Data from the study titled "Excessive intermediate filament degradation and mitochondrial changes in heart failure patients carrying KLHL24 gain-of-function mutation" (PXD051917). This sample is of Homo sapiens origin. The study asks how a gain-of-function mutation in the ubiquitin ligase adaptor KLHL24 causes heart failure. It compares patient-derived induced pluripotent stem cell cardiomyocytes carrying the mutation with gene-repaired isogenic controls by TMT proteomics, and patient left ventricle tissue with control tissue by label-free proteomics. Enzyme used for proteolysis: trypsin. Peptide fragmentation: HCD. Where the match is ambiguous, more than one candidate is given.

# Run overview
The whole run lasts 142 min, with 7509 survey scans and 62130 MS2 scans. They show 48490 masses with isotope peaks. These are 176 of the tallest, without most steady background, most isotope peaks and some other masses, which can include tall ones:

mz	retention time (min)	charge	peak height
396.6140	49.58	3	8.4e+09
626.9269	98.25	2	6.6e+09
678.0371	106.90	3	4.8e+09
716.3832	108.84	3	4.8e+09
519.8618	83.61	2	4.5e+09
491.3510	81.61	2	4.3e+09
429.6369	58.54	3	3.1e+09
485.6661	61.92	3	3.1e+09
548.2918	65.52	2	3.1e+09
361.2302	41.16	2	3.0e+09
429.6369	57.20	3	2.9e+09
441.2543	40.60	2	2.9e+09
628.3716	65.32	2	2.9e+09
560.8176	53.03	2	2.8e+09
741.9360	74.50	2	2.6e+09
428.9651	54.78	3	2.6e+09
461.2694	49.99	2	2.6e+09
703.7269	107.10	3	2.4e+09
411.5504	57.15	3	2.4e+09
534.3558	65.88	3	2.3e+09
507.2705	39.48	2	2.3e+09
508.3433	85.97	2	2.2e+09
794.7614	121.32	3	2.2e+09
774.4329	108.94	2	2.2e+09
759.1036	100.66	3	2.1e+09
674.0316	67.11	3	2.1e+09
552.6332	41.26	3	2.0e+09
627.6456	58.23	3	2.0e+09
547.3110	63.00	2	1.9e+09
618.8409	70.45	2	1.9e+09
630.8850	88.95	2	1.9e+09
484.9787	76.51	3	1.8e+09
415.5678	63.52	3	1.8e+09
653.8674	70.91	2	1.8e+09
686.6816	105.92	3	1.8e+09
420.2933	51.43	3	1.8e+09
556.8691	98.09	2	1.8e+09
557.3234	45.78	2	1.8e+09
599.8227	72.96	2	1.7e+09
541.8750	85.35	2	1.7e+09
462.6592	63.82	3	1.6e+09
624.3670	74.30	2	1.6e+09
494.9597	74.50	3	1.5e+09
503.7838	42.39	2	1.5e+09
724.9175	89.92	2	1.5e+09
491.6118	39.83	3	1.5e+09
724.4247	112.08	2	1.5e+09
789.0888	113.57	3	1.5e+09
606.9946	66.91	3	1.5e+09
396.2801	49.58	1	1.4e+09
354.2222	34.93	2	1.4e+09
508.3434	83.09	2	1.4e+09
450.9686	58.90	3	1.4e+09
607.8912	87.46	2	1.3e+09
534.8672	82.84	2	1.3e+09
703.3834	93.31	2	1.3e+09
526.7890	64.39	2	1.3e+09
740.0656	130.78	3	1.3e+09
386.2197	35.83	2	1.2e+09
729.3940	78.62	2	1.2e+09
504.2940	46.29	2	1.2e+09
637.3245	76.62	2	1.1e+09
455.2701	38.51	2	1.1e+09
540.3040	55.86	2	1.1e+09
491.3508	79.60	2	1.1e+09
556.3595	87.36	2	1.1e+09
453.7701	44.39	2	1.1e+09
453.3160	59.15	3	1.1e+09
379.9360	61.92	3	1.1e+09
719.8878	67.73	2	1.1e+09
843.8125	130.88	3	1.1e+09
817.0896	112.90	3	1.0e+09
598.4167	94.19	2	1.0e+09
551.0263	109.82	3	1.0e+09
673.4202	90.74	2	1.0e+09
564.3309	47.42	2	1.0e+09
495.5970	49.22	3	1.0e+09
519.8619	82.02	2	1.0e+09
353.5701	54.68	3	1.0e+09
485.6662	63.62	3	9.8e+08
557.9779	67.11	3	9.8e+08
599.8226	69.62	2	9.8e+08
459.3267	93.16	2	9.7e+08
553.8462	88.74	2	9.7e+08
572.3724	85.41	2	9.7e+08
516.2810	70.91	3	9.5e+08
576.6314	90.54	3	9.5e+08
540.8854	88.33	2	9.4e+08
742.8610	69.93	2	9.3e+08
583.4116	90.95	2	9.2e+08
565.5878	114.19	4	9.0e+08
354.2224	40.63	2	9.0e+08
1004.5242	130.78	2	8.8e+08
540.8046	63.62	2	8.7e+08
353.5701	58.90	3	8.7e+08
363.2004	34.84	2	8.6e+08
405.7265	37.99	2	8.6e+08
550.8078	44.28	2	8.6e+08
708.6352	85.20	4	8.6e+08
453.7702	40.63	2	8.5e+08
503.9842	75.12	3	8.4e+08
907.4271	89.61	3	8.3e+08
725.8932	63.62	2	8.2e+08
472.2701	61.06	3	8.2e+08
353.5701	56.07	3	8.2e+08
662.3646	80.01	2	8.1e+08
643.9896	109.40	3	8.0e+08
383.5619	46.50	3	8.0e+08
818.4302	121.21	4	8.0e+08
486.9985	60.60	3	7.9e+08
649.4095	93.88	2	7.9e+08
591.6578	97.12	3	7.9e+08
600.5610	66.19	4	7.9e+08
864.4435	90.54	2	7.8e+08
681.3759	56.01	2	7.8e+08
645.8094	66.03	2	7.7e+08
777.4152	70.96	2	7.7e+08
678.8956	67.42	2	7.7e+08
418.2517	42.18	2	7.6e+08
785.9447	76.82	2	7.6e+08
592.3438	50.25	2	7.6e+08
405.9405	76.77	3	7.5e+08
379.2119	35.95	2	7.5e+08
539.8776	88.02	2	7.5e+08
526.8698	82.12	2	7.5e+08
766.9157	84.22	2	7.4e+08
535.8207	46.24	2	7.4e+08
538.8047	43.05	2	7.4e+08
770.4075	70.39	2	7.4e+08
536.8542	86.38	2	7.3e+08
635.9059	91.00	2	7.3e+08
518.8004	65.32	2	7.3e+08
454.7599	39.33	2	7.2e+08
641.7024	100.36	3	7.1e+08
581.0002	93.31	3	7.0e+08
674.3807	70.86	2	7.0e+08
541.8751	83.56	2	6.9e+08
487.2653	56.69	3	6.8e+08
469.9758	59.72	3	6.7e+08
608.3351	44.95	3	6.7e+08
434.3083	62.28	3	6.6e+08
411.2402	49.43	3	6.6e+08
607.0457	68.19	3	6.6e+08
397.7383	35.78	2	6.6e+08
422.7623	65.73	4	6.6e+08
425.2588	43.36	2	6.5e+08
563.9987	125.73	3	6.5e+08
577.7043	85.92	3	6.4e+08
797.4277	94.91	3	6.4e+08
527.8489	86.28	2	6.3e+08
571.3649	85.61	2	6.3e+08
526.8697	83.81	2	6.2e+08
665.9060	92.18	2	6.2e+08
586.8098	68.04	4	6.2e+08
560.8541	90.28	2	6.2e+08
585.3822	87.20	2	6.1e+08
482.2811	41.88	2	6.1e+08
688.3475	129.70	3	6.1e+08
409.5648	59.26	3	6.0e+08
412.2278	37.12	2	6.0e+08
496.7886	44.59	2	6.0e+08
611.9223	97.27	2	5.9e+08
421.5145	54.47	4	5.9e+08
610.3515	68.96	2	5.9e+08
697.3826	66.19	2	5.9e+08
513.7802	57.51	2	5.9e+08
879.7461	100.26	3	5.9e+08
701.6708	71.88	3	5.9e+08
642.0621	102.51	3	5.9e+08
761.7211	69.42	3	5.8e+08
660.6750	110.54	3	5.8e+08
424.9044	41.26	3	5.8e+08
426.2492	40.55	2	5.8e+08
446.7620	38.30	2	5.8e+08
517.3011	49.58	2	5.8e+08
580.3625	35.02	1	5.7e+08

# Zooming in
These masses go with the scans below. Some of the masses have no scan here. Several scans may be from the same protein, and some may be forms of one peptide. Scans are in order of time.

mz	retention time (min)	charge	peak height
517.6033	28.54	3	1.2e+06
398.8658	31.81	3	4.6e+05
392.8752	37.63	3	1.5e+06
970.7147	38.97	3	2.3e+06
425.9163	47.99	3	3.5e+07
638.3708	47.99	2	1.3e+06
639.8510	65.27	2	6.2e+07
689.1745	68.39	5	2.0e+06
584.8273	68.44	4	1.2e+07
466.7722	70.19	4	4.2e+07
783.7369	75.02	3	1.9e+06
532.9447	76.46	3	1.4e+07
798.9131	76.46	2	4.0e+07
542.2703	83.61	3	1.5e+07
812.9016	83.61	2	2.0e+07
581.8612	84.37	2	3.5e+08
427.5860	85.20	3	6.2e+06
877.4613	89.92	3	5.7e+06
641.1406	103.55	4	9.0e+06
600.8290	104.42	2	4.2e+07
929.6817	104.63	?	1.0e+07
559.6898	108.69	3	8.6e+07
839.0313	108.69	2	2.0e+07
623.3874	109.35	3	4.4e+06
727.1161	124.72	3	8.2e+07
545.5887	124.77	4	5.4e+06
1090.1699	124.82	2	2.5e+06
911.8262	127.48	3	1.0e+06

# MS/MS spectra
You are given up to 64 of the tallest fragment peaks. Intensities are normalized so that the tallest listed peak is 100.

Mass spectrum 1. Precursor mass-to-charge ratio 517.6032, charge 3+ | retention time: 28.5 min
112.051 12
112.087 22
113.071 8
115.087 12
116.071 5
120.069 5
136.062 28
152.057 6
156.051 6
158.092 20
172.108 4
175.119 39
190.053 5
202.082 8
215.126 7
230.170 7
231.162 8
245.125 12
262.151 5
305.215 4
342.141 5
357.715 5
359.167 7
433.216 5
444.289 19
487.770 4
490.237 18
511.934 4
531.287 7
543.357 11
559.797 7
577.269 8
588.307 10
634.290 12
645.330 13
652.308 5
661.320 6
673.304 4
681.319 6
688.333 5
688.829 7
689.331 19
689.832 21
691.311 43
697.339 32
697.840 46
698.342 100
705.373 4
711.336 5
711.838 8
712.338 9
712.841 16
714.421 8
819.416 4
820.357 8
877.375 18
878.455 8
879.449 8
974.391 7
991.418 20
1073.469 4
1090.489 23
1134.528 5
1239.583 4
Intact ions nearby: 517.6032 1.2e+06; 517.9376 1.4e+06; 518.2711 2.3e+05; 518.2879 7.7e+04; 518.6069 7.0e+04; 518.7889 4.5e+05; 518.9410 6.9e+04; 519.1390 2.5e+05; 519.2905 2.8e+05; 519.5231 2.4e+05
Interpreted peaks:
y1: 175.119
y2: 262.151
y4: 433.216
y5: 490.237
y6: 577.269
y7: 634.290
y8: 691.311
y9: 820.357
y10: 877.375
y11: 991.418
y12: 1090.489
b1^2: 231.162
b7^2: 487.770
b8^2: 531.287
b9^2: 559.797
b10^2: 588.307
b11^2: 645.330
y1-NH3: 158.092
y2-NH3: 245.125
y3-NH3: 359.167
y8-H2O: 673.304
y11-NH3: 974.391
y12-NH3: 1073.469
b2-NH3: 543.357
b4-NH3: 714.421
b4-NH3^2: 357.715
int(NS): 202.082
immonium R-NH3: 112.087
intact tag: 305.215
Leading candidate: [TMTpro]-RVNGEGGSGGNSR (0.99)
Source protein: Lysine-specific demethylase RSBN1L (RSBN1L, Q6PCB5)

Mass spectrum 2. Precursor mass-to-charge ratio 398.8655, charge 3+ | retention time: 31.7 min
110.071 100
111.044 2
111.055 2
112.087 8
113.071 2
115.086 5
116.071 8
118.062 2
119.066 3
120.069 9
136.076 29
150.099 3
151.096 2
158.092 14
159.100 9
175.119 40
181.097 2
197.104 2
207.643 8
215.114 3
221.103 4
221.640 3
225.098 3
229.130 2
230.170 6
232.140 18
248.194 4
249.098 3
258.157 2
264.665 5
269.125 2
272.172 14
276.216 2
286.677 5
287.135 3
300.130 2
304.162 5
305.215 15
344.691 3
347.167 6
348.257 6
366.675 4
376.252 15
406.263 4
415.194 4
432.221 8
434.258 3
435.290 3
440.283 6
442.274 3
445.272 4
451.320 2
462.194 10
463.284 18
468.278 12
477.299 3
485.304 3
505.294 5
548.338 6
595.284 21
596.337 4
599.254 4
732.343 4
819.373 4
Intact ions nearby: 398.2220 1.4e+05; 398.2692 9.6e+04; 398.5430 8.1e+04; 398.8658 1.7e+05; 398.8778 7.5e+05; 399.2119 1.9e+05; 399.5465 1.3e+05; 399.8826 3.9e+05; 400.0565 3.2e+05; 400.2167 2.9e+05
Interpreted peaks:
y1: 175.119
y2: 232.140
y3: 347.167
y4: 462.194
y5: 599.254
y5^2: 300.130
b1: 468.278
b2: 596.337
y1-NH3: 158.092
y2-NH3: 215.114
a1: 440.283
immonium H: 110.071
immonium R-NH3: 112.087
immonium Y: 136.076
intact tag: 305.215
Leading candidate: [TMTpro]-YQHDDGR (0.99)
Source protein: Glia maturation factor beta (GMFB, P60983)

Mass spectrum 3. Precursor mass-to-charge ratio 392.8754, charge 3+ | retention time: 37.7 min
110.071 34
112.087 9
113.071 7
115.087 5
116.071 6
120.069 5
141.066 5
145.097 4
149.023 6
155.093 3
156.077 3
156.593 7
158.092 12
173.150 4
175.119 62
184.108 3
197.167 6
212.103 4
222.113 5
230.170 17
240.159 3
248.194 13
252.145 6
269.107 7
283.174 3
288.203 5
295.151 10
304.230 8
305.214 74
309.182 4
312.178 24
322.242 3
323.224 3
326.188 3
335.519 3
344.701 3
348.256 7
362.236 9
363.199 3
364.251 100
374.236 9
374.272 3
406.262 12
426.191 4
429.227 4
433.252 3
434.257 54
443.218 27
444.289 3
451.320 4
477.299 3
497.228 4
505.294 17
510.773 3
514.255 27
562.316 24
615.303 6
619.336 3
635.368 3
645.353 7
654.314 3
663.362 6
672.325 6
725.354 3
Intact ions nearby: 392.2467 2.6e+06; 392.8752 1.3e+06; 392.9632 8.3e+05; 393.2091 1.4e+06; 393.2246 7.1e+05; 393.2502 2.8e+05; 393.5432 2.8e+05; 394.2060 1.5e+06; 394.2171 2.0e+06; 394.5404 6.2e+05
Interpreted peaks:
y1: 175.119
y2: 312.178
y2^2: 156.593
y3: 443.218
y3^2: 222.113
y4: 514.255
y5: 615.303
y6: 672.325
b1: 434.257
b2: 505.294
b3: 562.316
b4: 663.362
y1-NH3: 158.092
y2-NH3: 295.151
y3-NH3: 426.191
y4-NH3: 497.228
y6-H2O: 654.314
y7-H2O: 725.354
b4-H2O: 645.353
a1: 406.262
a2: 477.299
a4: 635.368
int(MH): 269.107
immonium H: 110.071
immonium R-NH3: 112.087
intact tag: 305.214
Leading candidate: [TMTpro]-EAGTAMHR (0.99)
Source protein: BBSome complex member BBS1 (BBS1, Q8NFJ9)

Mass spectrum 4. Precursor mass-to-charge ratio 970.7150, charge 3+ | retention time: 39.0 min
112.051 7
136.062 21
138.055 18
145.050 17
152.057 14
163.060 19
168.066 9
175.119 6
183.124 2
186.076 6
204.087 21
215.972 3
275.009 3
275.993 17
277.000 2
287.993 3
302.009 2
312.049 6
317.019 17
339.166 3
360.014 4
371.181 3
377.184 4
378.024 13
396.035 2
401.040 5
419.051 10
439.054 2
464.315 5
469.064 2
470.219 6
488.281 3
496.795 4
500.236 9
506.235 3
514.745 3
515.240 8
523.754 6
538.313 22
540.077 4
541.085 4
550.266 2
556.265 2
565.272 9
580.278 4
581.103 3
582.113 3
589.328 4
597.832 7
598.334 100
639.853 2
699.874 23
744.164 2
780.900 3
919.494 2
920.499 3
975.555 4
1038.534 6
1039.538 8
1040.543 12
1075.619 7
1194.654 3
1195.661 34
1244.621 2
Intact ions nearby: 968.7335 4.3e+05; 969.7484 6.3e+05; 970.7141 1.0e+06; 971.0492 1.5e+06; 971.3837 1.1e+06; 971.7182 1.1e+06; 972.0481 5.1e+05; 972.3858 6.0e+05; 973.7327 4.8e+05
Interpreted peaks: -
Leading candidate: no confident match

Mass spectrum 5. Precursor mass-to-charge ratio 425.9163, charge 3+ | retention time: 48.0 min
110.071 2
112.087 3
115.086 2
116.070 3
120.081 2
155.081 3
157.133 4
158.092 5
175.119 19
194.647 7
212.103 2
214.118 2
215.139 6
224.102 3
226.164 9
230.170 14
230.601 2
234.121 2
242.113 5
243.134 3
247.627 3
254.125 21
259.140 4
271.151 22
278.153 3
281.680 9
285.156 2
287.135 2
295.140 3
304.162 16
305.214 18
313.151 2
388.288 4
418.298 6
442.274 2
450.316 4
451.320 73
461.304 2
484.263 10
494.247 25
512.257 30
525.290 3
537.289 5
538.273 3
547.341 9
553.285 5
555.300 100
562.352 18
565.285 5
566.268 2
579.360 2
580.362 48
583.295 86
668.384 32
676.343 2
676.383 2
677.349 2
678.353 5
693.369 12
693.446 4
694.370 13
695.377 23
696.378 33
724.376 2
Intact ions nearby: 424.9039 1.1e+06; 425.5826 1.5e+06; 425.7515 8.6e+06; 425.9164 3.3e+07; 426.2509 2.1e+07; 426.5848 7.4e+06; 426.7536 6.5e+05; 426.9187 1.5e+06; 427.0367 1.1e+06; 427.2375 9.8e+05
Interpreted peaks:
y1: 451.320
y1^2: 226.164
y2: 580.362
y3: 693.446
b2: 271.151
b5: 512.257
b6: 583.295
b7: 696.378
y2-H2O: 562.352
y2-H2O^2: 281.680
b2-NH3: 254.125
b5-H2O: 494.247
b5-H2O^2: 247.627
b6-H2O: 565.285
b6-NH3: 566.268
a5: 484.263
a6: 555.300
a7: 668.384
int(PG): 155.081
int(LE-CO): 215.139
int(PGS-H2O): 224.102
int(PGS): 242.113
int(LE): 243.134
int(PGSA): 313.151
immonium R-NH3: 112.087
intact tag: 305.214
Leading candidate: NRPGSALEK[TMTpro] (0.99)
Source protein: Cytochrome b-c1 complex subunit 1, mitochondrial (UQCRC1, P31930)

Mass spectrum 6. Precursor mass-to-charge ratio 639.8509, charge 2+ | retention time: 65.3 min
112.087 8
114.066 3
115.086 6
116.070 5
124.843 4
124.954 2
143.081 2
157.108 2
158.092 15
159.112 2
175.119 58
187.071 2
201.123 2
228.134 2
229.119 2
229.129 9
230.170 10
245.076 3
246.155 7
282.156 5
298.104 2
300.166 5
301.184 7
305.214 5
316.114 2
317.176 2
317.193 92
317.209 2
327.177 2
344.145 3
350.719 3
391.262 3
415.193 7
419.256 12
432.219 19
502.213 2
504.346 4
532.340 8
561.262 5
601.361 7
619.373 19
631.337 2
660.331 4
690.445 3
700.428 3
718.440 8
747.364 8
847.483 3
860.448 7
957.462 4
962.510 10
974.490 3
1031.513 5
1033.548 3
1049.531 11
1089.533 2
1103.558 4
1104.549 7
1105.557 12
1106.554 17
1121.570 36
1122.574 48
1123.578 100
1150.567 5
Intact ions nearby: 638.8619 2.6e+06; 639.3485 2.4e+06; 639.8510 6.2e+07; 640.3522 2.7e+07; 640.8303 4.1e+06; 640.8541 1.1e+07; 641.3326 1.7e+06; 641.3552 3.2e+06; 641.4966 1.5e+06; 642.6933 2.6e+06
Interpreted peaks:
y1: 175.119
y2: 246.155
y3: 317.193
y4: 432.219
y5: 561.262
y6: 660.331
y7: 747.364
y8: 860.448
b1: 419.256
b2: 532.340
b3: 619.373
b4: 718.440
b5: 847.483
b6: 962.510
b7: 1033.548
y1-H2O: 157.108
y1-NH3: 158.092
y2-NH3: 229.129
y3-NH3: 300.166
y4-NH3: 415.193
b3-H2O: 601.361
b4-H2O: 700.428
a1: 391.262
a2: 504.346
a4: 690.445
precursor-NH3^2: 631.337
int(AA-CO): 115.086
int(AA): 143.081
int(DA): 187.071
int(LS): 201.123
int(VE): 229.119
int(ED): 245.076
int(EDA-H2O): 298.104
int(EDA): 316.114
int(VED): 344.145
immonium R-NH3: 112.087
intact tag: 305.214
Leading candidate: [TMTpro]-NLSVEDAAR (0.99)
Source protein: Catalase (CAT, P04040)

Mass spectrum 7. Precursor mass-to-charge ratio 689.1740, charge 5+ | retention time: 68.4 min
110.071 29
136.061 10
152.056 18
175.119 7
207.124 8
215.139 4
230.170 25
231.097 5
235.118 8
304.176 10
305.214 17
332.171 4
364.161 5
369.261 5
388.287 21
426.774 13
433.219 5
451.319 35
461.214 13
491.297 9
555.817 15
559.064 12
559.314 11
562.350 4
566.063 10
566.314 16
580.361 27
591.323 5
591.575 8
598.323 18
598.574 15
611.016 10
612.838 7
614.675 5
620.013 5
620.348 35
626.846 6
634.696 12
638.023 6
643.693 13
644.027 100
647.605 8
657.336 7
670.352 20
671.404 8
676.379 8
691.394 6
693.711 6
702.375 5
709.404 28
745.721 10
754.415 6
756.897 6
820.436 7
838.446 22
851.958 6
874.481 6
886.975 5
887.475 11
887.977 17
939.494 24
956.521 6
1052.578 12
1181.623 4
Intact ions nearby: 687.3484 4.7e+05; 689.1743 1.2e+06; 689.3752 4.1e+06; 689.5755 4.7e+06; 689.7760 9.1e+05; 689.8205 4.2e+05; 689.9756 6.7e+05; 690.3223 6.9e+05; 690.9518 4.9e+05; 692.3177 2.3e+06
Interpreted peaks:
y1: 451.319
y2: 580.361
y3: 709.404
y4: 838.446
y5: 939.494
y6: 1052.578
y7: 1181.623
y10^2: 756.897
b1^2: 369.261
b2^2: 426.774
b3^2: 491.297
b4^2: 555.817
b5^2: 612.838
b6^2: 670.352
b8^3: 620.348
b9^3: 644.027
b10^3: 676.379
b12^3: 754.415
y2-H2O: 562.350
y3-H2O: 691.394
y4-H2O: 820.436
int(PH-CO): 207.124
int(LT): 215.139
int(TE): 231.097
int(PH): 235.118
int(PPH): 332.171
int(PHE): 364.161
int(PPHE): 461.214
immonium H: 110.071
intact tag: 305.214
Leading candidate: [TMTpro]-K[TMTpro]DEENDSK[TMTpro]APPHELTEEEK[TMTpro] (0.99)
Source protein: Cytoplasmic dynein 1 intermediate chain 2 (DYNC1I2, Q13409)

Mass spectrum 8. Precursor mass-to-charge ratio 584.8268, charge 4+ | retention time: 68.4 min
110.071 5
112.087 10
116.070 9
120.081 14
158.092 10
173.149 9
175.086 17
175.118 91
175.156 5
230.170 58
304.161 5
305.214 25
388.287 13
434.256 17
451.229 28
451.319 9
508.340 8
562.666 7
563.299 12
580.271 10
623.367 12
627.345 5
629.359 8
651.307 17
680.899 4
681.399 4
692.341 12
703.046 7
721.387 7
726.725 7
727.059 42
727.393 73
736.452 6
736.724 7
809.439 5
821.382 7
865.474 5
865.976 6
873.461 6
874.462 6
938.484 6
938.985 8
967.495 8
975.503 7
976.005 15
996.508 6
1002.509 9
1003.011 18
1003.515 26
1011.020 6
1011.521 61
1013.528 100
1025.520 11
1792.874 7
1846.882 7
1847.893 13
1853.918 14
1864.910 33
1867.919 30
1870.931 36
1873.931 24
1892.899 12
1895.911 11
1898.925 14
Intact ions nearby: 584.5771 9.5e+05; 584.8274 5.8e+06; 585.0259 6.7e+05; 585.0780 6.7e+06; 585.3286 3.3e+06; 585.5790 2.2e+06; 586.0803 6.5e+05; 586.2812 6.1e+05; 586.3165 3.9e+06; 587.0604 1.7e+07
Interpreted peaks:
y1: 175.118
y2: 304.161
y3: 451.229
y4: 580.271
y5: 651.307
b1: 434.256
b2: 563.299
b3: 692.341
b4: 821.382
b5^2: 627.345
b6^3: 562.666
b8^3: 629.359
y1-NH3: 158.092
immonium R-NH3: 112.087
immonium F: 120.081
intact tag: 305.214
Leading candidate: [TMTpro]-EEEEK[TMTpro]K[TMTpro]AEFER (0.99)
Source protein: Arginine and glutamate-rich protein 1 (ARGLU1, Q9NWB6)

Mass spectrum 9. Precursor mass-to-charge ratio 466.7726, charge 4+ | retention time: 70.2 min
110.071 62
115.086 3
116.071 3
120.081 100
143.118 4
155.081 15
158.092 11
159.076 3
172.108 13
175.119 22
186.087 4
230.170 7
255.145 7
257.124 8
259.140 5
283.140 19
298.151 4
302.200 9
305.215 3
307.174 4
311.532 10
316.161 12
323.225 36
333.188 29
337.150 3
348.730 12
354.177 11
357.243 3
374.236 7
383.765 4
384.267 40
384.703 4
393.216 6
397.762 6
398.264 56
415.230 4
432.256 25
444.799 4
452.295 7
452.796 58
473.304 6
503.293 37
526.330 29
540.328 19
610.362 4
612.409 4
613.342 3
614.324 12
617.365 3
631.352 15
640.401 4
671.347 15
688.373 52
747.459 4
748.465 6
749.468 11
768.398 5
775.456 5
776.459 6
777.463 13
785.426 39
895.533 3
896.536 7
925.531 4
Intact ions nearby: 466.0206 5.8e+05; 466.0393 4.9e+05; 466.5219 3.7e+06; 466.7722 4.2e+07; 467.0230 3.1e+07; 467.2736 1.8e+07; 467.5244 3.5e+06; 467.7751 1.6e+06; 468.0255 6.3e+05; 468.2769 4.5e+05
Interpreted peaks: -
Leading candidate: no reliable match

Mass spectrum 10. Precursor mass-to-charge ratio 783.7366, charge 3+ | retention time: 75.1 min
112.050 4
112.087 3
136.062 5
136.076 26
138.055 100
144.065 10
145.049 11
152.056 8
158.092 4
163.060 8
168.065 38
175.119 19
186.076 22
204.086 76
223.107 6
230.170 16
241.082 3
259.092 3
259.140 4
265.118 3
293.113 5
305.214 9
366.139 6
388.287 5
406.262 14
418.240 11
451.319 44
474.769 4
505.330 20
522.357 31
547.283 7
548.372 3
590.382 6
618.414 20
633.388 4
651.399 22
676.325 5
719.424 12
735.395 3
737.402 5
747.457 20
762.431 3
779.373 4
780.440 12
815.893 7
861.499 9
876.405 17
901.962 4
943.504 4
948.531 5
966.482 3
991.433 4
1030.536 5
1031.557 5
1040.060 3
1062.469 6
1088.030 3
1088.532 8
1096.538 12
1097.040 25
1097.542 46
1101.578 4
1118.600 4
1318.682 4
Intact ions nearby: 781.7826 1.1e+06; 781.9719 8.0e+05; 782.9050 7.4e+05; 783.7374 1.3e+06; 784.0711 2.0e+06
Interpreted peaks:
y1: 175.119
y4: 418.240
y5: 547.283
y6: 676.325
y8: 876.405
y9: 991.433
y10: 1062.469
y15^2: 815.893
b1: 406.262
b3: 590.382
b4: 719.424
b11^2: 737.402
b14^2: 901.962
b15^2: 966.482
y1-NH3: 158.092
y2-NH3: 259.140
immonium R-NH3: 112.087
intact tag: 305.214
Leading candidate: [TMTpro]-TLAEINANRADAEEEAATR (0.99)
Source protein: Cytoplasmic dynein 1 intermediate chain 2 (DYNC1I2, Q13409)

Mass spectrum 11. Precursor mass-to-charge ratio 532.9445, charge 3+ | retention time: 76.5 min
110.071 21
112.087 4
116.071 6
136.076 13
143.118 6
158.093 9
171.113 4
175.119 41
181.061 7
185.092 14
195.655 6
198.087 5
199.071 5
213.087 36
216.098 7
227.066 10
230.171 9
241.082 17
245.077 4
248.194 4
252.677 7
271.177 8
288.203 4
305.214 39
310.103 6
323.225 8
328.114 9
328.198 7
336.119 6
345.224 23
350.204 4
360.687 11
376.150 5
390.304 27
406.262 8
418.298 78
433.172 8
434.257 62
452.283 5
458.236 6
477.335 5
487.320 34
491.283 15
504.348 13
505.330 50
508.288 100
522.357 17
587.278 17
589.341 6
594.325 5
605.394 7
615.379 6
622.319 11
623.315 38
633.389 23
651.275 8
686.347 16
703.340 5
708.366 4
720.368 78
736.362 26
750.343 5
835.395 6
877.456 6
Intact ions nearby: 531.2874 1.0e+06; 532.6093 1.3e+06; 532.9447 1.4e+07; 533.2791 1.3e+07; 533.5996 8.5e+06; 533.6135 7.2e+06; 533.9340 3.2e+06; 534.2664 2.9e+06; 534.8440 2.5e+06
Interpreted peaks:
y1: 175.119
y2: 288.203
y3: 345.224
y4: 508.288
y5: 623.315
y6: 720.368
y6^2: 360.687
y7: 835.395
b1: 418.298
b2: 505.330
b3: 633.389
b5: 877.456
y1-NH3: 158.093
y2-NH3: 271.177
y3-NH3: 328.198
y6-NH3: 703.340
b2-H2O: 487.320
b3-H2O: 615.379
a1: 390.304
a2: 477.335
a3: 605.394
int(GI-CO): 143.118
int(GI): 171.113
int(DP-CO): 185.092
int(SQ-H2O): 198.087
int(DP): 213.087
int(SQ): 216.098
int(ED-H2O): 227.066
int(ED): 245.077
int(DPD): 328.114
int(DYG): 336.119
int(PDY): 376.150
int(PDYG): 433.172
immonium R-NH3: 112.087
immonium Y: 136.076
intact tag: 305.214
Leading candidate: [TMTpro]-LSQEDPDYGIR (0.99)
Source protein: Catalase (CAT, P04040)
Likely co-fragmented peptide: [TMTpro]-EGMNIVEAM[Oxidation]ER, charge 3, m/z 533.60; its peaks: b3 622.319, y5 651.275, b4 736.362, y6 750.343

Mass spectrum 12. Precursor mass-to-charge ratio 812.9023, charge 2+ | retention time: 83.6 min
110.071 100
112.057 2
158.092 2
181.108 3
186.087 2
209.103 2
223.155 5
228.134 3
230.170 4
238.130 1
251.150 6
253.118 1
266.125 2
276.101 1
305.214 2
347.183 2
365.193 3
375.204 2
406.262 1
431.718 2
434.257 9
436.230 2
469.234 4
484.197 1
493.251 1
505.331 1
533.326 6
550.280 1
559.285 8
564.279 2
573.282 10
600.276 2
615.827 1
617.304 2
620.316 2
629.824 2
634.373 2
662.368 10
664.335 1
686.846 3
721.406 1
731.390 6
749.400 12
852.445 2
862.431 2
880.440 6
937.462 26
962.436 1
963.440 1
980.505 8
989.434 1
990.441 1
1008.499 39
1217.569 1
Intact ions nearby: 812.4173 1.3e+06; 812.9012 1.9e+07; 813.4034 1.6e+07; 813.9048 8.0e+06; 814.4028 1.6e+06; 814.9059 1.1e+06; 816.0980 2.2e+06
Interpreted peaks:
y2: 253.118
y5: 617.304
y9: 963.440
b1: 434.257
b2: 533.326
b3: 662.368
b4: 749.400
b5: 880.440
b6: 937.462
b7: 1008.499
b8^2: 573.282
b9^2: 629.824
b10^2: 686.846
y5-NH3: 600.276
b4-H2O: 731.390
b5-H2O: 862.431
b8-H2O^2: 564.279
a1: 406.262
a2: 505.331
a3: 634.373
a4: 721.406
a5: 852.445
a7: 980.505
int(NA-CO): 158.092
int(AH-CO): 181.108
int(NA): 186.087
int(AH): 209.103
int(HL-CO): 223.155
int(LN): 228.134
int(HL): 251.150
int(GAH): 266.125
int(SMG): 276.101
int(HLN): 365.193
int(AHLN): 436.230
immonium H: 110.071
intact tag: 305.214
Leading candidate: [TMTpro]-EVESMGAHLNAY (0.99)
Source protein: Cytochrome b-c1 complex subunit 1, mitochondrial (UQCRC1, P31930)

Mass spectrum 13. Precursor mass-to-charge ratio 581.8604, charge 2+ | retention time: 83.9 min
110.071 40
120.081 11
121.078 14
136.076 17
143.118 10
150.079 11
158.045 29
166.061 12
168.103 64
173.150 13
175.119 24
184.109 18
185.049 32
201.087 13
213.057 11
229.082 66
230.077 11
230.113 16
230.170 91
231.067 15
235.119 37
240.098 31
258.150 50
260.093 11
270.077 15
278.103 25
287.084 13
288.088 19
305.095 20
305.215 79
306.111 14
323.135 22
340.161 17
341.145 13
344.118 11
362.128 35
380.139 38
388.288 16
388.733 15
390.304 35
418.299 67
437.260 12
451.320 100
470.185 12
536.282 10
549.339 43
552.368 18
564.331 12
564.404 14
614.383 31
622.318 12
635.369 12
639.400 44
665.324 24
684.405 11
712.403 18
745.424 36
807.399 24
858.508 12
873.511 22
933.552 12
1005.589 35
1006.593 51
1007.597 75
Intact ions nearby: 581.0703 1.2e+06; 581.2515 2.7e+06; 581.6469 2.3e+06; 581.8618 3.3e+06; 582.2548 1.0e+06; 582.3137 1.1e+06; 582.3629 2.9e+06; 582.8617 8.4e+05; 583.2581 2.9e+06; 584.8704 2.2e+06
Interpreted peaks: -
Leading candidate: unknown

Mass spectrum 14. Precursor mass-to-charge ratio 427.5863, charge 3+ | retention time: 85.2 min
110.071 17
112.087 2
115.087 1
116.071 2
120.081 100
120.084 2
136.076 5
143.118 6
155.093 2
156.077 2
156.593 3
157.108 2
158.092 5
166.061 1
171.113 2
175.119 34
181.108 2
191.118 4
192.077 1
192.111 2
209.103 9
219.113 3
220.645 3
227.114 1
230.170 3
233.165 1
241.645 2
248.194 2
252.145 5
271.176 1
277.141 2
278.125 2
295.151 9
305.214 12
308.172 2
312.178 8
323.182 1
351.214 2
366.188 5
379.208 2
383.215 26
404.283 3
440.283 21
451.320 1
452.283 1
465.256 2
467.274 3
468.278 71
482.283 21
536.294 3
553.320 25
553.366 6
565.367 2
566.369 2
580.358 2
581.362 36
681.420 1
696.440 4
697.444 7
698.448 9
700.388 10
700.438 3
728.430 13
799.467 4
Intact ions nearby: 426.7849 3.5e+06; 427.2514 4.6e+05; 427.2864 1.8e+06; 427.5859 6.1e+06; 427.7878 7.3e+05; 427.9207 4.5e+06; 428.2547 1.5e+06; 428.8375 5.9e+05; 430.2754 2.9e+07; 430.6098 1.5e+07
Interpreted peaks:
y1: 175.119
y2: 312.178
y2^2: 156.593
y3: 383.215
y3^2: 192.111
y4: 482.283
y4^2: 241.645
y5: 553.320
y6: 700.388
b1: 468.278
b2: 581.362
b3: 728.430
b4: 799.467
y1-H2O: 157.108
y1-NH3: 158.092
y2-NH3: 295.151
y3-NH3: 366.188
y4-NH3: 465.256
y5-NH3: 536.294
a1: 440.283
a2: 553.366
a3: 700.438
int(AV-CO): 143.118
int(AV): 171.113
int(AH-CO): 181.108
int(FA-CO): 191.118
int(AH): 209.103
int(FA): 219.113
int(VAH): 308.172
int(AVAH): 379.208
immonium H: 110.071
immonium R-NH3: 112.087
immonium F: 120.081
immonium Y: 136.076
intact tag: 305.214
Leading candidate: [TMTpro]-YIFAVAHR (0.99)
Source protein: NADH dehydrogenase [ubiquinone] 1 alpha subcomplex subunit 9, mitochondrial (NDUFA9, Q16795)

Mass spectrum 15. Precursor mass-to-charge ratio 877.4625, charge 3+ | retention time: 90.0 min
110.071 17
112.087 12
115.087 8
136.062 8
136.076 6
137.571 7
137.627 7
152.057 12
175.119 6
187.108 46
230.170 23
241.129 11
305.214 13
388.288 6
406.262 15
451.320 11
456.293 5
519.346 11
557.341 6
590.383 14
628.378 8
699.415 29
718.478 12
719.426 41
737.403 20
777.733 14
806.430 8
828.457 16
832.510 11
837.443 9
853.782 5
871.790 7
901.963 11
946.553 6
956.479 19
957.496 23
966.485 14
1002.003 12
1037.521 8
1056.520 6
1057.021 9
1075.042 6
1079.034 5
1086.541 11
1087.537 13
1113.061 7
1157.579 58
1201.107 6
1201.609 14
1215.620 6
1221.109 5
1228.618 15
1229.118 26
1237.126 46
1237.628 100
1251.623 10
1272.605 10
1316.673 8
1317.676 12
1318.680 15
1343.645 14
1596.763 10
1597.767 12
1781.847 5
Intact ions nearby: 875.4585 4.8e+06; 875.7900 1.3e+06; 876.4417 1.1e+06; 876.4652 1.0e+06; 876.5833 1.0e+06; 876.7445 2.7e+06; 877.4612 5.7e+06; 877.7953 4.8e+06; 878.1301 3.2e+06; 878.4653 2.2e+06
Compared with scan 10, the neutral mass is about 281.18 Da heavier. Recurring here: scan 10's b1, b3, b4, b11^2, b14^2 and b15^2. Shifted by that mass: that scan's y1 to 456.293 (y4 here), y4 to 699.415 (y7 here), y5 to 828.457 (y8 here), y6 to 957.496 (y9 here), y8 to 1157.579 (y11 here).
Interpreted peaks:
y2: 187.108
y4: 456.293
y5: 557.341
y6: 628.378
y7: 699.415
y8: 828.457
y9: 957.496
y10: 1086.541
y11: 1157.579
y12: 1272.605
y13: 1343.645
y18^2: 956.479
y20^2: 1056.520
y21^2: 1113.061
b1: 406.262
b2: 519.346
b3: 590.383
b4: 719.426
b5: 832.510
b6: 946.553
b11^2: 737.403
b13^2: 837.443
b14^2: 901.963
b15^2: 966.485
b16^2: 1002.003
b17^2: 1037.521
y15-NH3: 1596.763
y17-NH3: 1781.847
b18-H2O^2: 1079.034
precursor-NH3^3: 871.790
immonium R-NH3: 112.087
intact tag: 305.214
y20^2 isotope: 1057.021
y10 isotope: 1087.537
y15-NH3 isotope: 1597.767
Leading candidate: [TMTpro]-TLAEINANRADAEEEAATRIPA (0.99)
Source protein: Cytoplasmic dynein 1 intermediate chain 2 (DYNC1I2, Q13409)

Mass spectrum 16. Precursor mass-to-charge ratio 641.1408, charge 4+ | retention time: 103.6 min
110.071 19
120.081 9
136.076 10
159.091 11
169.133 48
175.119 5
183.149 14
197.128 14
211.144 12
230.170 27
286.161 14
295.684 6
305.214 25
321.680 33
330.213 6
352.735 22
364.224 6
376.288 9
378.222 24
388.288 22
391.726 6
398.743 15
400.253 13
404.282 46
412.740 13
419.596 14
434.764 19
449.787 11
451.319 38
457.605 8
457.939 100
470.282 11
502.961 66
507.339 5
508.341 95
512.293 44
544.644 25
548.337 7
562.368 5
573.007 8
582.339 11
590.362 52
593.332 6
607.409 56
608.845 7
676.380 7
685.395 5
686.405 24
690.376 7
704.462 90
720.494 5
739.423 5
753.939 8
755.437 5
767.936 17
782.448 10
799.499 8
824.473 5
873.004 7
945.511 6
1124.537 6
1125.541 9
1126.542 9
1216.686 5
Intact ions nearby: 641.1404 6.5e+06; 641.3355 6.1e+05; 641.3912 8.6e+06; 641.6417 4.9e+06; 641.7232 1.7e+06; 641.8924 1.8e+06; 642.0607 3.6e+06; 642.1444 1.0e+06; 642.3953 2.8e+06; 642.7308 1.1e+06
Interpreted peaks:
y1: 451.319
y2: 508.341
y3: 607.409
y4: 704.462
y4^2: 352.735
b1: 404.282
b2: 590.362
b4: 824.473
b4^2: 412.740
b5^3: 419.596
b6^2: 686.405
b6^3: 457.939
b7^2: 767.936
b7^3: 512.293
b8^3: 544.644
b9^2: 873.004
b9^3: 582.339
a1: 376.288
a2: 562.368
int(PV-CO): 169.133
int(PL-CO): 183.149
int(PV): 197.128
int(PL): 211.144
int(K[TMTpro]D): 548.337
int(HK[TMTpro]D): 685.395
int(PHK[TMTpro]D): 782.448
int(PHK[TMTpro]DY): 945.511
immonium H: 110.071
immonium Y: 136.076
immonium W: 159.091
intact tag: 305.214
Leading candidate: [TMTpro]-VWPHK[TMTpro]DYPLIPVGK[TMTpro] (0.99)
Source protein: Catalase (CAT, P04040)

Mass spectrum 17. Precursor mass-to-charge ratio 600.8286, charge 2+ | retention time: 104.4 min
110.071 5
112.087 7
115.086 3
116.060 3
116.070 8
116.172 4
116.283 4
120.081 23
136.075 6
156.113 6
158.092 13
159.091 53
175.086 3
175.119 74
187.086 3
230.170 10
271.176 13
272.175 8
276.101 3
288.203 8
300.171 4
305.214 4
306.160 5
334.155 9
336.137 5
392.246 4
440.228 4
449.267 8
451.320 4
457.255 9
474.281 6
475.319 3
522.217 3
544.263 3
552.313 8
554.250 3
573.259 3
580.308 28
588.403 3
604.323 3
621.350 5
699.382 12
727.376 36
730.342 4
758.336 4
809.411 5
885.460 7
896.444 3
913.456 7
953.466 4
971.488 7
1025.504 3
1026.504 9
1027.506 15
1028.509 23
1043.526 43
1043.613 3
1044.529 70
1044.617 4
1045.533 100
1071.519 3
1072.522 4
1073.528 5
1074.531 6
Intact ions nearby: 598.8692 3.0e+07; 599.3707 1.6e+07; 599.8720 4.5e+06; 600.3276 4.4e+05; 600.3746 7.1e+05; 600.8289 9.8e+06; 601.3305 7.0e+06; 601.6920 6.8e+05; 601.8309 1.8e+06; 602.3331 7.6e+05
Interpreted peaks:
y1: 175.119
y2: 288.203
y3: 474.281
y4: 621.350
y6: 809.411
b1: 392.246
b2: 449.267
b3: 580.308
b4: 727.376
b5: 913.456
y1-NH3: 158.092
y2-NH3: 271.176
y3-NH3: 457.255
y4-NH3: 604.323
a3: 552.313
a4: 699.382
a5: 885.460
int(GMF): 336.137
int(GMFW): 522.217
immonium R-NH3: 112.087
immonium F: 120.081
immonium W: 159.091
intact tag: 305.214
Leading candidate: [TMTpro]-SGMFWLR (0.99)
Source protein: Cytochrome b-c1 complex subunit 1, mitochondrial (UQCRC1, P31930)

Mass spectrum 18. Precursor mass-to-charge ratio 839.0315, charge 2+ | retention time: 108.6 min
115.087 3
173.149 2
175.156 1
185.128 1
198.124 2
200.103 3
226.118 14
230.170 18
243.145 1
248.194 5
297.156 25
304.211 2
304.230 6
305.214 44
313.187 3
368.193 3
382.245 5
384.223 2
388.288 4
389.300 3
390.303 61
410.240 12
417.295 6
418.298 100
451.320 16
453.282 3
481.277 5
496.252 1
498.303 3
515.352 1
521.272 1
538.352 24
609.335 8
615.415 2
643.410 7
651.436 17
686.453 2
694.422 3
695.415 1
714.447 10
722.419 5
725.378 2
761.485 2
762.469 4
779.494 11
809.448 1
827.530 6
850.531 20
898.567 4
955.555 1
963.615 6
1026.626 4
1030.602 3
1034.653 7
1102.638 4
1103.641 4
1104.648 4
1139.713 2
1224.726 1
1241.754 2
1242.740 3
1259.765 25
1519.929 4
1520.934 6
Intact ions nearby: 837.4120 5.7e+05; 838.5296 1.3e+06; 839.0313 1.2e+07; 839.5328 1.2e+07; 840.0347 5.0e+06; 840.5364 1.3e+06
Interpreted peaks:
y1: 451.320
y2: 538.352
y3: 651.436
y4: 779.494
y5: 850.531
y6: 963.615
y7: 1034.653
y9: 1259.765
b1: 418.298
b2: 515.352
b3: 643.410
b4: 714.447
b5: 827.530
b6: 898.567
b7: 1026.626
b8: 1139.713
y4-H2O: 761.485
y4-NH3: 762.469
y9-H2O: 1241.754
y9-NH3: 1242.740
a1: 390.303
a3: 615.415
a4: 686.453
int(AI): 185.128
int(PQ-CO): 198.124
int(QA): 200.103
int(PQ): 226.118
int(PQA): 297.156
int(QAI): 313.187
int(QAIA): 384.223
int(PQAI): 410.240
int(PQAIA): 481.277
int(PQAIAQ): 609.335
intact tag: 305.214
Leading candidate: [TMTpro]-IPQAIAQLSK[TMTpro] (0.99)
Source protein: NADH dehydrogenase [ubiquinone] 1 alpha subcomplex subunit 9, mitochondrial (NDUFA9, Q16795)

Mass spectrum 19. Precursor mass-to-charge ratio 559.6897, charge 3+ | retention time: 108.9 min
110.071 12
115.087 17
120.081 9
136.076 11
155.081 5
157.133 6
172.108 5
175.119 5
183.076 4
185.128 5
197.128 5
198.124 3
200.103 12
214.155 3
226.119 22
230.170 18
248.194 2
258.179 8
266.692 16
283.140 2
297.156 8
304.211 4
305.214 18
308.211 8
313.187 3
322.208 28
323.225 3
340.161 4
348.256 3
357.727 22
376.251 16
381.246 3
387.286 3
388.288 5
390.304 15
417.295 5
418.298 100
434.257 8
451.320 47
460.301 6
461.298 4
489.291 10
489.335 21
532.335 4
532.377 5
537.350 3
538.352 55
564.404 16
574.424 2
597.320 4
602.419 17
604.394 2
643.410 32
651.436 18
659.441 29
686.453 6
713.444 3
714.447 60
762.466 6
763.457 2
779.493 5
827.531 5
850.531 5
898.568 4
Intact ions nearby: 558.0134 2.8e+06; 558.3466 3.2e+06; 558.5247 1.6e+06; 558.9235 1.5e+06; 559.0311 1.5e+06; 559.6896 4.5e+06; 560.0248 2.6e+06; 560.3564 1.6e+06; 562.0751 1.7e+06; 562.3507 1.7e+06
Same neutral mass as scan 18, in a different charge state and at about the same time. Recurring here: scan 18's b4, b5, b6, y1, y2, y3, y4 and y5.
Interpreted peaks:
y1: 451.320
y2: 538.352
y3: 651.436
y4: 779.493
y5: 850.531
b1: 418.298
b3: 643.410
b4: 714.447
b5: 827.531
b6: 898.568
y4-NH3: 762.466
y4-H2O^2: 381.246
a1: 390.304
a4: 686.453
int(AI-CO): 157.133
int(QA-CO): 172.108
int(AI): 185.128
int(PQ-CO): 198.124
int(QA): 200.103
int(PQ): 226.119
int(PQA): 297.156
int(QAI): 313.187
intact tag: 305.214
Leading candidate: [TMTpro]-IPQAIAQLSK[TMTpro] (0.99)
Source protein: NADH dehydrogenase [ubiquinone] 1 alpha subcomplex subunit 9, mitochondrial (NDUFA9, Q16795)

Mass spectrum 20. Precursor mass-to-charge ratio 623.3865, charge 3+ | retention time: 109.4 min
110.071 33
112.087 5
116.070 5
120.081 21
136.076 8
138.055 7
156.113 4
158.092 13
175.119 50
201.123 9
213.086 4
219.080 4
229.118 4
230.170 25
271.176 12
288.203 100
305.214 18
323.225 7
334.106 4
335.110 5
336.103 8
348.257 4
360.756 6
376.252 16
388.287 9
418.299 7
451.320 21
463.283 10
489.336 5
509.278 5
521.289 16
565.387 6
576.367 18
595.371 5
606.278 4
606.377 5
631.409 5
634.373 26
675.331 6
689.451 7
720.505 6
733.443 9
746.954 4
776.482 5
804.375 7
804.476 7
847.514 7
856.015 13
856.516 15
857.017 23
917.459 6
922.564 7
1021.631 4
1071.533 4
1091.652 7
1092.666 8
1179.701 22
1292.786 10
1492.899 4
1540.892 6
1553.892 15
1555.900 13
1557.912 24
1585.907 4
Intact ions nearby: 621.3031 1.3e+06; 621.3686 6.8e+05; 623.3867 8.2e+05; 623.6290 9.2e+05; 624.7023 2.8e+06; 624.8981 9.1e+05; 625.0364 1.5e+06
Interpreted peaks:
y1: 175.119
y2: 288.203
y3: 720.505
y3^2: 360.756
y5: 922.564
y6: 1021.631
y7: 1092.666
y8: 1179.701
y9: 1292.786
y11: 1492.899
y11^2: 746.954
b1: 376.252
b2: 463.283
b3: 576.367
b4: 689.451
b5: 776.482
b6: 847.514
y1-NH3: 158.092
y2-NH3: 271.176
a1: 348.257
int(SL): 201.123
immonium R-NH3: 112.087
intact tag: 305.214
Leading candidate: [TMTpro]-ASLISAVSDK[TMTpro]LR (0.99)
Source protein: Tumor susceptibility gene 101 protein (TSG101, Q99816)

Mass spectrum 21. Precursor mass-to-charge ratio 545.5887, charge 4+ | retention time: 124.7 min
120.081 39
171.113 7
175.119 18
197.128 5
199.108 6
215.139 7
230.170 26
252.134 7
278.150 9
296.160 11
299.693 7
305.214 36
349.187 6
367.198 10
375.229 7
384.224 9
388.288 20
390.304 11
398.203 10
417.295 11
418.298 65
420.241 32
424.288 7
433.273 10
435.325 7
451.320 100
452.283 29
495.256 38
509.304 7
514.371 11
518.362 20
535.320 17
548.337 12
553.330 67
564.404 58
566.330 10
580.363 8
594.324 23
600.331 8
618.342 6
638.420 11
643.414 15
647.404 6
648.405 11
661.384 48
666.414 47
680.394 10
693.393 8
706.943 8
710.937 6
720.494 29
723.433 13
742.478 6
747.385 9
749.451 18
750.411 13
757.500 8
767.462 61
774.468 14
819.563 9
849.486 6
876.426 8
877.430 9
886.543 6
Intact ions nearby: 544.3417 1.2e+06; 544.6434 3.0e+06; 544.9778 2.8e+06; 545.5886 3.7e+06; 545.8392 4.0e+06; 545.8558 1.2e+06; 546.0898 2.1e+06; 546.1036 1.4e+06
Interpreted peaks:
y1: 451.320
y2: 564.404
y4: 720.494
y5: 819.563
y11^2: 706.943
b1: 452.283
b2: 553.330
b3: 666.414
b4: 767.462
b2-H2O: 535.320
b3-H2O: 648.405
b4-H2O: 749.451
a1: 424.288
a3: 638.420
int(TP-CO): 171.113
int(TI-H2O): 197.128
int(TP): 199.108
int(TI): 215.139
int(TPP-H2O): 278.150
int(TPP): 296.160
int(PPTA): 367.198
int(QVVG): 384.224
int(PTAQ): 398.203
int(PPTAQ): 495.256
int(PPTAQV): 594.324
immonium F: 120.081
intact tag: 305.214
Leading candidate: [TMTpro]-FTITPPTAQVVGVLK[TMTpro] (0.99)
Source protein: F-actin-capping protein subunit alpha-1 (CAPZA1, P52907)
Likely co-fragmented peptide: [TMTpro]-DPTEEIEILLR, charge 3, m/z 544.64; its peaks: y1 175.119, y4 514.371, b3 618.342, y5 643.414, b4 747.385, b5 876.426

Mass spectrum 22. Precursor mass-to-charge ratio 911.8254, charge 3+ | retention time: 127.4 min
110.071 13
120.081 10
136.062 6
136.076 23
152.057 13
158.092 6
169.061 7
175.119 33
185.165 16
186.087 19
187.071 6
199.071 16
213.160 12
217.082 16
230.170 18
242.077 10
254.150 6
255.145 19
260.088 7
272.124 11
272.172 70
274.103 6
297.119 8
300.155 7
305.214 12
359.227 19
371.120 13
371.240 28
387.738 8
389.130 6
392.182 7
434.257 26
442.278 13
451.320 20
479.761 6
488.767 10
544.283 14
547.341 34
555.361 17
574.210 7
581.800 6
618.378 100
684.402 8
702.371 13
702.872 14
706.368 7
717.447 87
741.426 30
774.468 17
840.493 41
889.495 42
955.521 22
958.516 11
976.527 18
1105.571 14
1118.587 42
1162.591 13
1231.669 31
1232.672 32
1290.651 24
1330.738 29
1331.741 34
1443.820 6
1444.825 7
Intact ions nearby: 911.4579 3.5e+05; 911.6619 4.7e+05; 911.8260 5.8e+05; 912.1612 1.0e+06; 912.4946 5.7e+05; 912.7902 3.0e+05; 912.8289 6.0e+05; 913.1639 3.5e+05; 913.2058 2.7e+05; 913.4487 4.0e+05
Interpreted peaks:
y1: 175.119
y2: 272.172
y3: 371.240
y4: 442.278
y5: 555.361
y6: 684.402
y7: 741.426
y8: 840.493
y9: 955.521
y10: 1118.587
y11: 1231.669
y12: 1330.738
y13: 1443.820
b1: 434.257
b2: 547.341
b3: 618.378
b4: 717.447
b5: 774.468
b6: 889.495
b7: 976.527
b8: 1105.571
b9: 1162.591
b10: 1290.651
y1-NH3: 158.092
y2-NH3: 255.145
b7-H2O: 958.516
int(EG-H2O): 169.061
int(IV-CO): 185.165
int(GQ): 186.087
int(EG): 187.071
int(SE-H2O): 199.071
int(IV): 213.160
int(SE): 217.082
int(GDS-H2O): 242.077
int(GDS): 260.088
int(VGD): 272.124
int(SEG): 274.103
int(GEI): 300.155
int(GDSE): 389.130
int(IYD): 392.182
immonium Y: 136.076
intact tag: 305.214
y11 isotope: 1232.672
y12 isotope: 1331.741
y13 isotope: 1444.825
Leading candidate: [TMTpro]-EIAVGDSEGQIVIYDVGEIAVPR (0.99)
Source protein: a variant or close relative of Cytoplasmic dynein 1 intermediate chain 2 (DYNC1I2, Q13409)

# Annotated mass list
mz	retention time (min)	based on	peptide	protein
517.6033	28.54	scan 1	[TMTpro]-RVNGEGGSGGNSR	RSBN1L
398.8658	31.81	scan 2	[TMTpro]-YQHDDGR	GMFB
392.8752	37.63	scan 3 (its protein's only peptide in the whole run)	[TMTpro]-EAGTAMHR	BBS1 (rests on one peptide)
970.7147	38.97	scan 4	unknown	-
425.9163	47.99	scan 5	NRPGSALEK[TMTpro]	UQCRC1
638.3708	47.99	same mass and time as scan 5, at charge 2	NRPGSALEK[TMTpro]	UQCRC1
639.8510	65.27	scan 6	[TMTpro]-NLSVEDAAR	CAT
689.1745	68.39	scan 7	[TMTpro]-K[TMTpro]DEENDSK[TMTpro]APPHELTEEEK[TMTpro]	DYNC1I2
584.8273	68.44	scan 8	[TMTpro]-EEEEK[TMTpro]K[TMTpro]AEFER	ARGLU1
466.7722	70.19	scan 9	unknown	-
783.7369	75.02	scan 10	[TMTpro]-TLAEINANRADAEEEAATR	DYNC1I2
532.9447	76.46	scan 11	[TMTpro]-LSQEDPDYGIR	CAT
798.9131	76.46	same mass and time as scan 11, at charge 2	[TMTpro]-LSQEDPDYGIR	CAT
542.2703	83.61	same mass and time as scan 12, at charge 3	[TMTpro]-EVESMGAHLNAY	UQCRC1
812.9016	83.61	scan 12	[TMTpro]-EVESMGAHLNAY	UQCRC1
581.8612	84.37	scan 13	unknown	-
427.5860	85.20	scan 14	[TMTpro]-YIFAVAHR	NDUFA9
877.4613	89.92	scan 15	[TMTpro]-TLAEINANRADAEEEAATRIPA	DYNC1I2
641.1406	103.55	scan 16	[TMTpro]-VWPHK[TMTpro]DYPLIPVGK[TMTpro]	CAT
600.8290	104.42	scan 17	[TMTpro]-SGMFWLR	UQCRC1
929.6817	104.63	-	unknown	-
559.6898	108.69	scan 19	[TMTpro]-IPQAIAQLSK[TMTpro]	NDUFA9
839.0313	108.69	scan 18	[TMTpro]-IPQAIAQLSK[TMTpro]	NDUFA9
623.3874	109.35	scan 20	[TMTpro]-ASLISAVSDK[TMTpro]LR	TSG101
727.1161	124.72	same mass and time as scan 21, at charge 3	[TMTpro]-FTITPPTAQVVGVLK[TMTpro]	CAPZA1
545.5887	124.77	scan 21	[TMTpro]-FTITPPTAQVVGVLK[TMTpro]	CAPZA1
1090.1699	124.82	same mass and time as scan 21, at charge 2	[TMTpro]-FTITPPTAQVVGVLK[TMTpro]	CAPZA1
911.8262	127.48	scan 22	[TMTpro]-EIAVGDSEGQIVIYDVGEIAVPR	a variant or close relative of DYNC1I2

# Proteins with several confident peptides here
- Scans 5, 12 and 17: 3 peptides of Cytochrome b-c1 complex subunit 1, mitochondrial (UQCRC1, P31930). These scans cover residues 103-123 and 473-479 of its 480 residues.
- Scans 6, 11 and 16: 3 peptides of Catalase (CAT, P04040). These scans cover residues 244-263 and 302-315 of its 527 residues.
- Scans 7, 10, 15 and 22: 4 peptides of Cytoplasmic dynein 1 intermediate chain 2 (DYNC1I2, Q13409) or of its close relatives.
- Scans 14, 18 and 19: 2 peptides of NADH dehydrogenase [ubiquinone] 1 alpha subcomplex subunit 9, mitochondrial (NDUFA9, Q16795). These scans cover residues 148-157 and 279-286 of its 377 residues.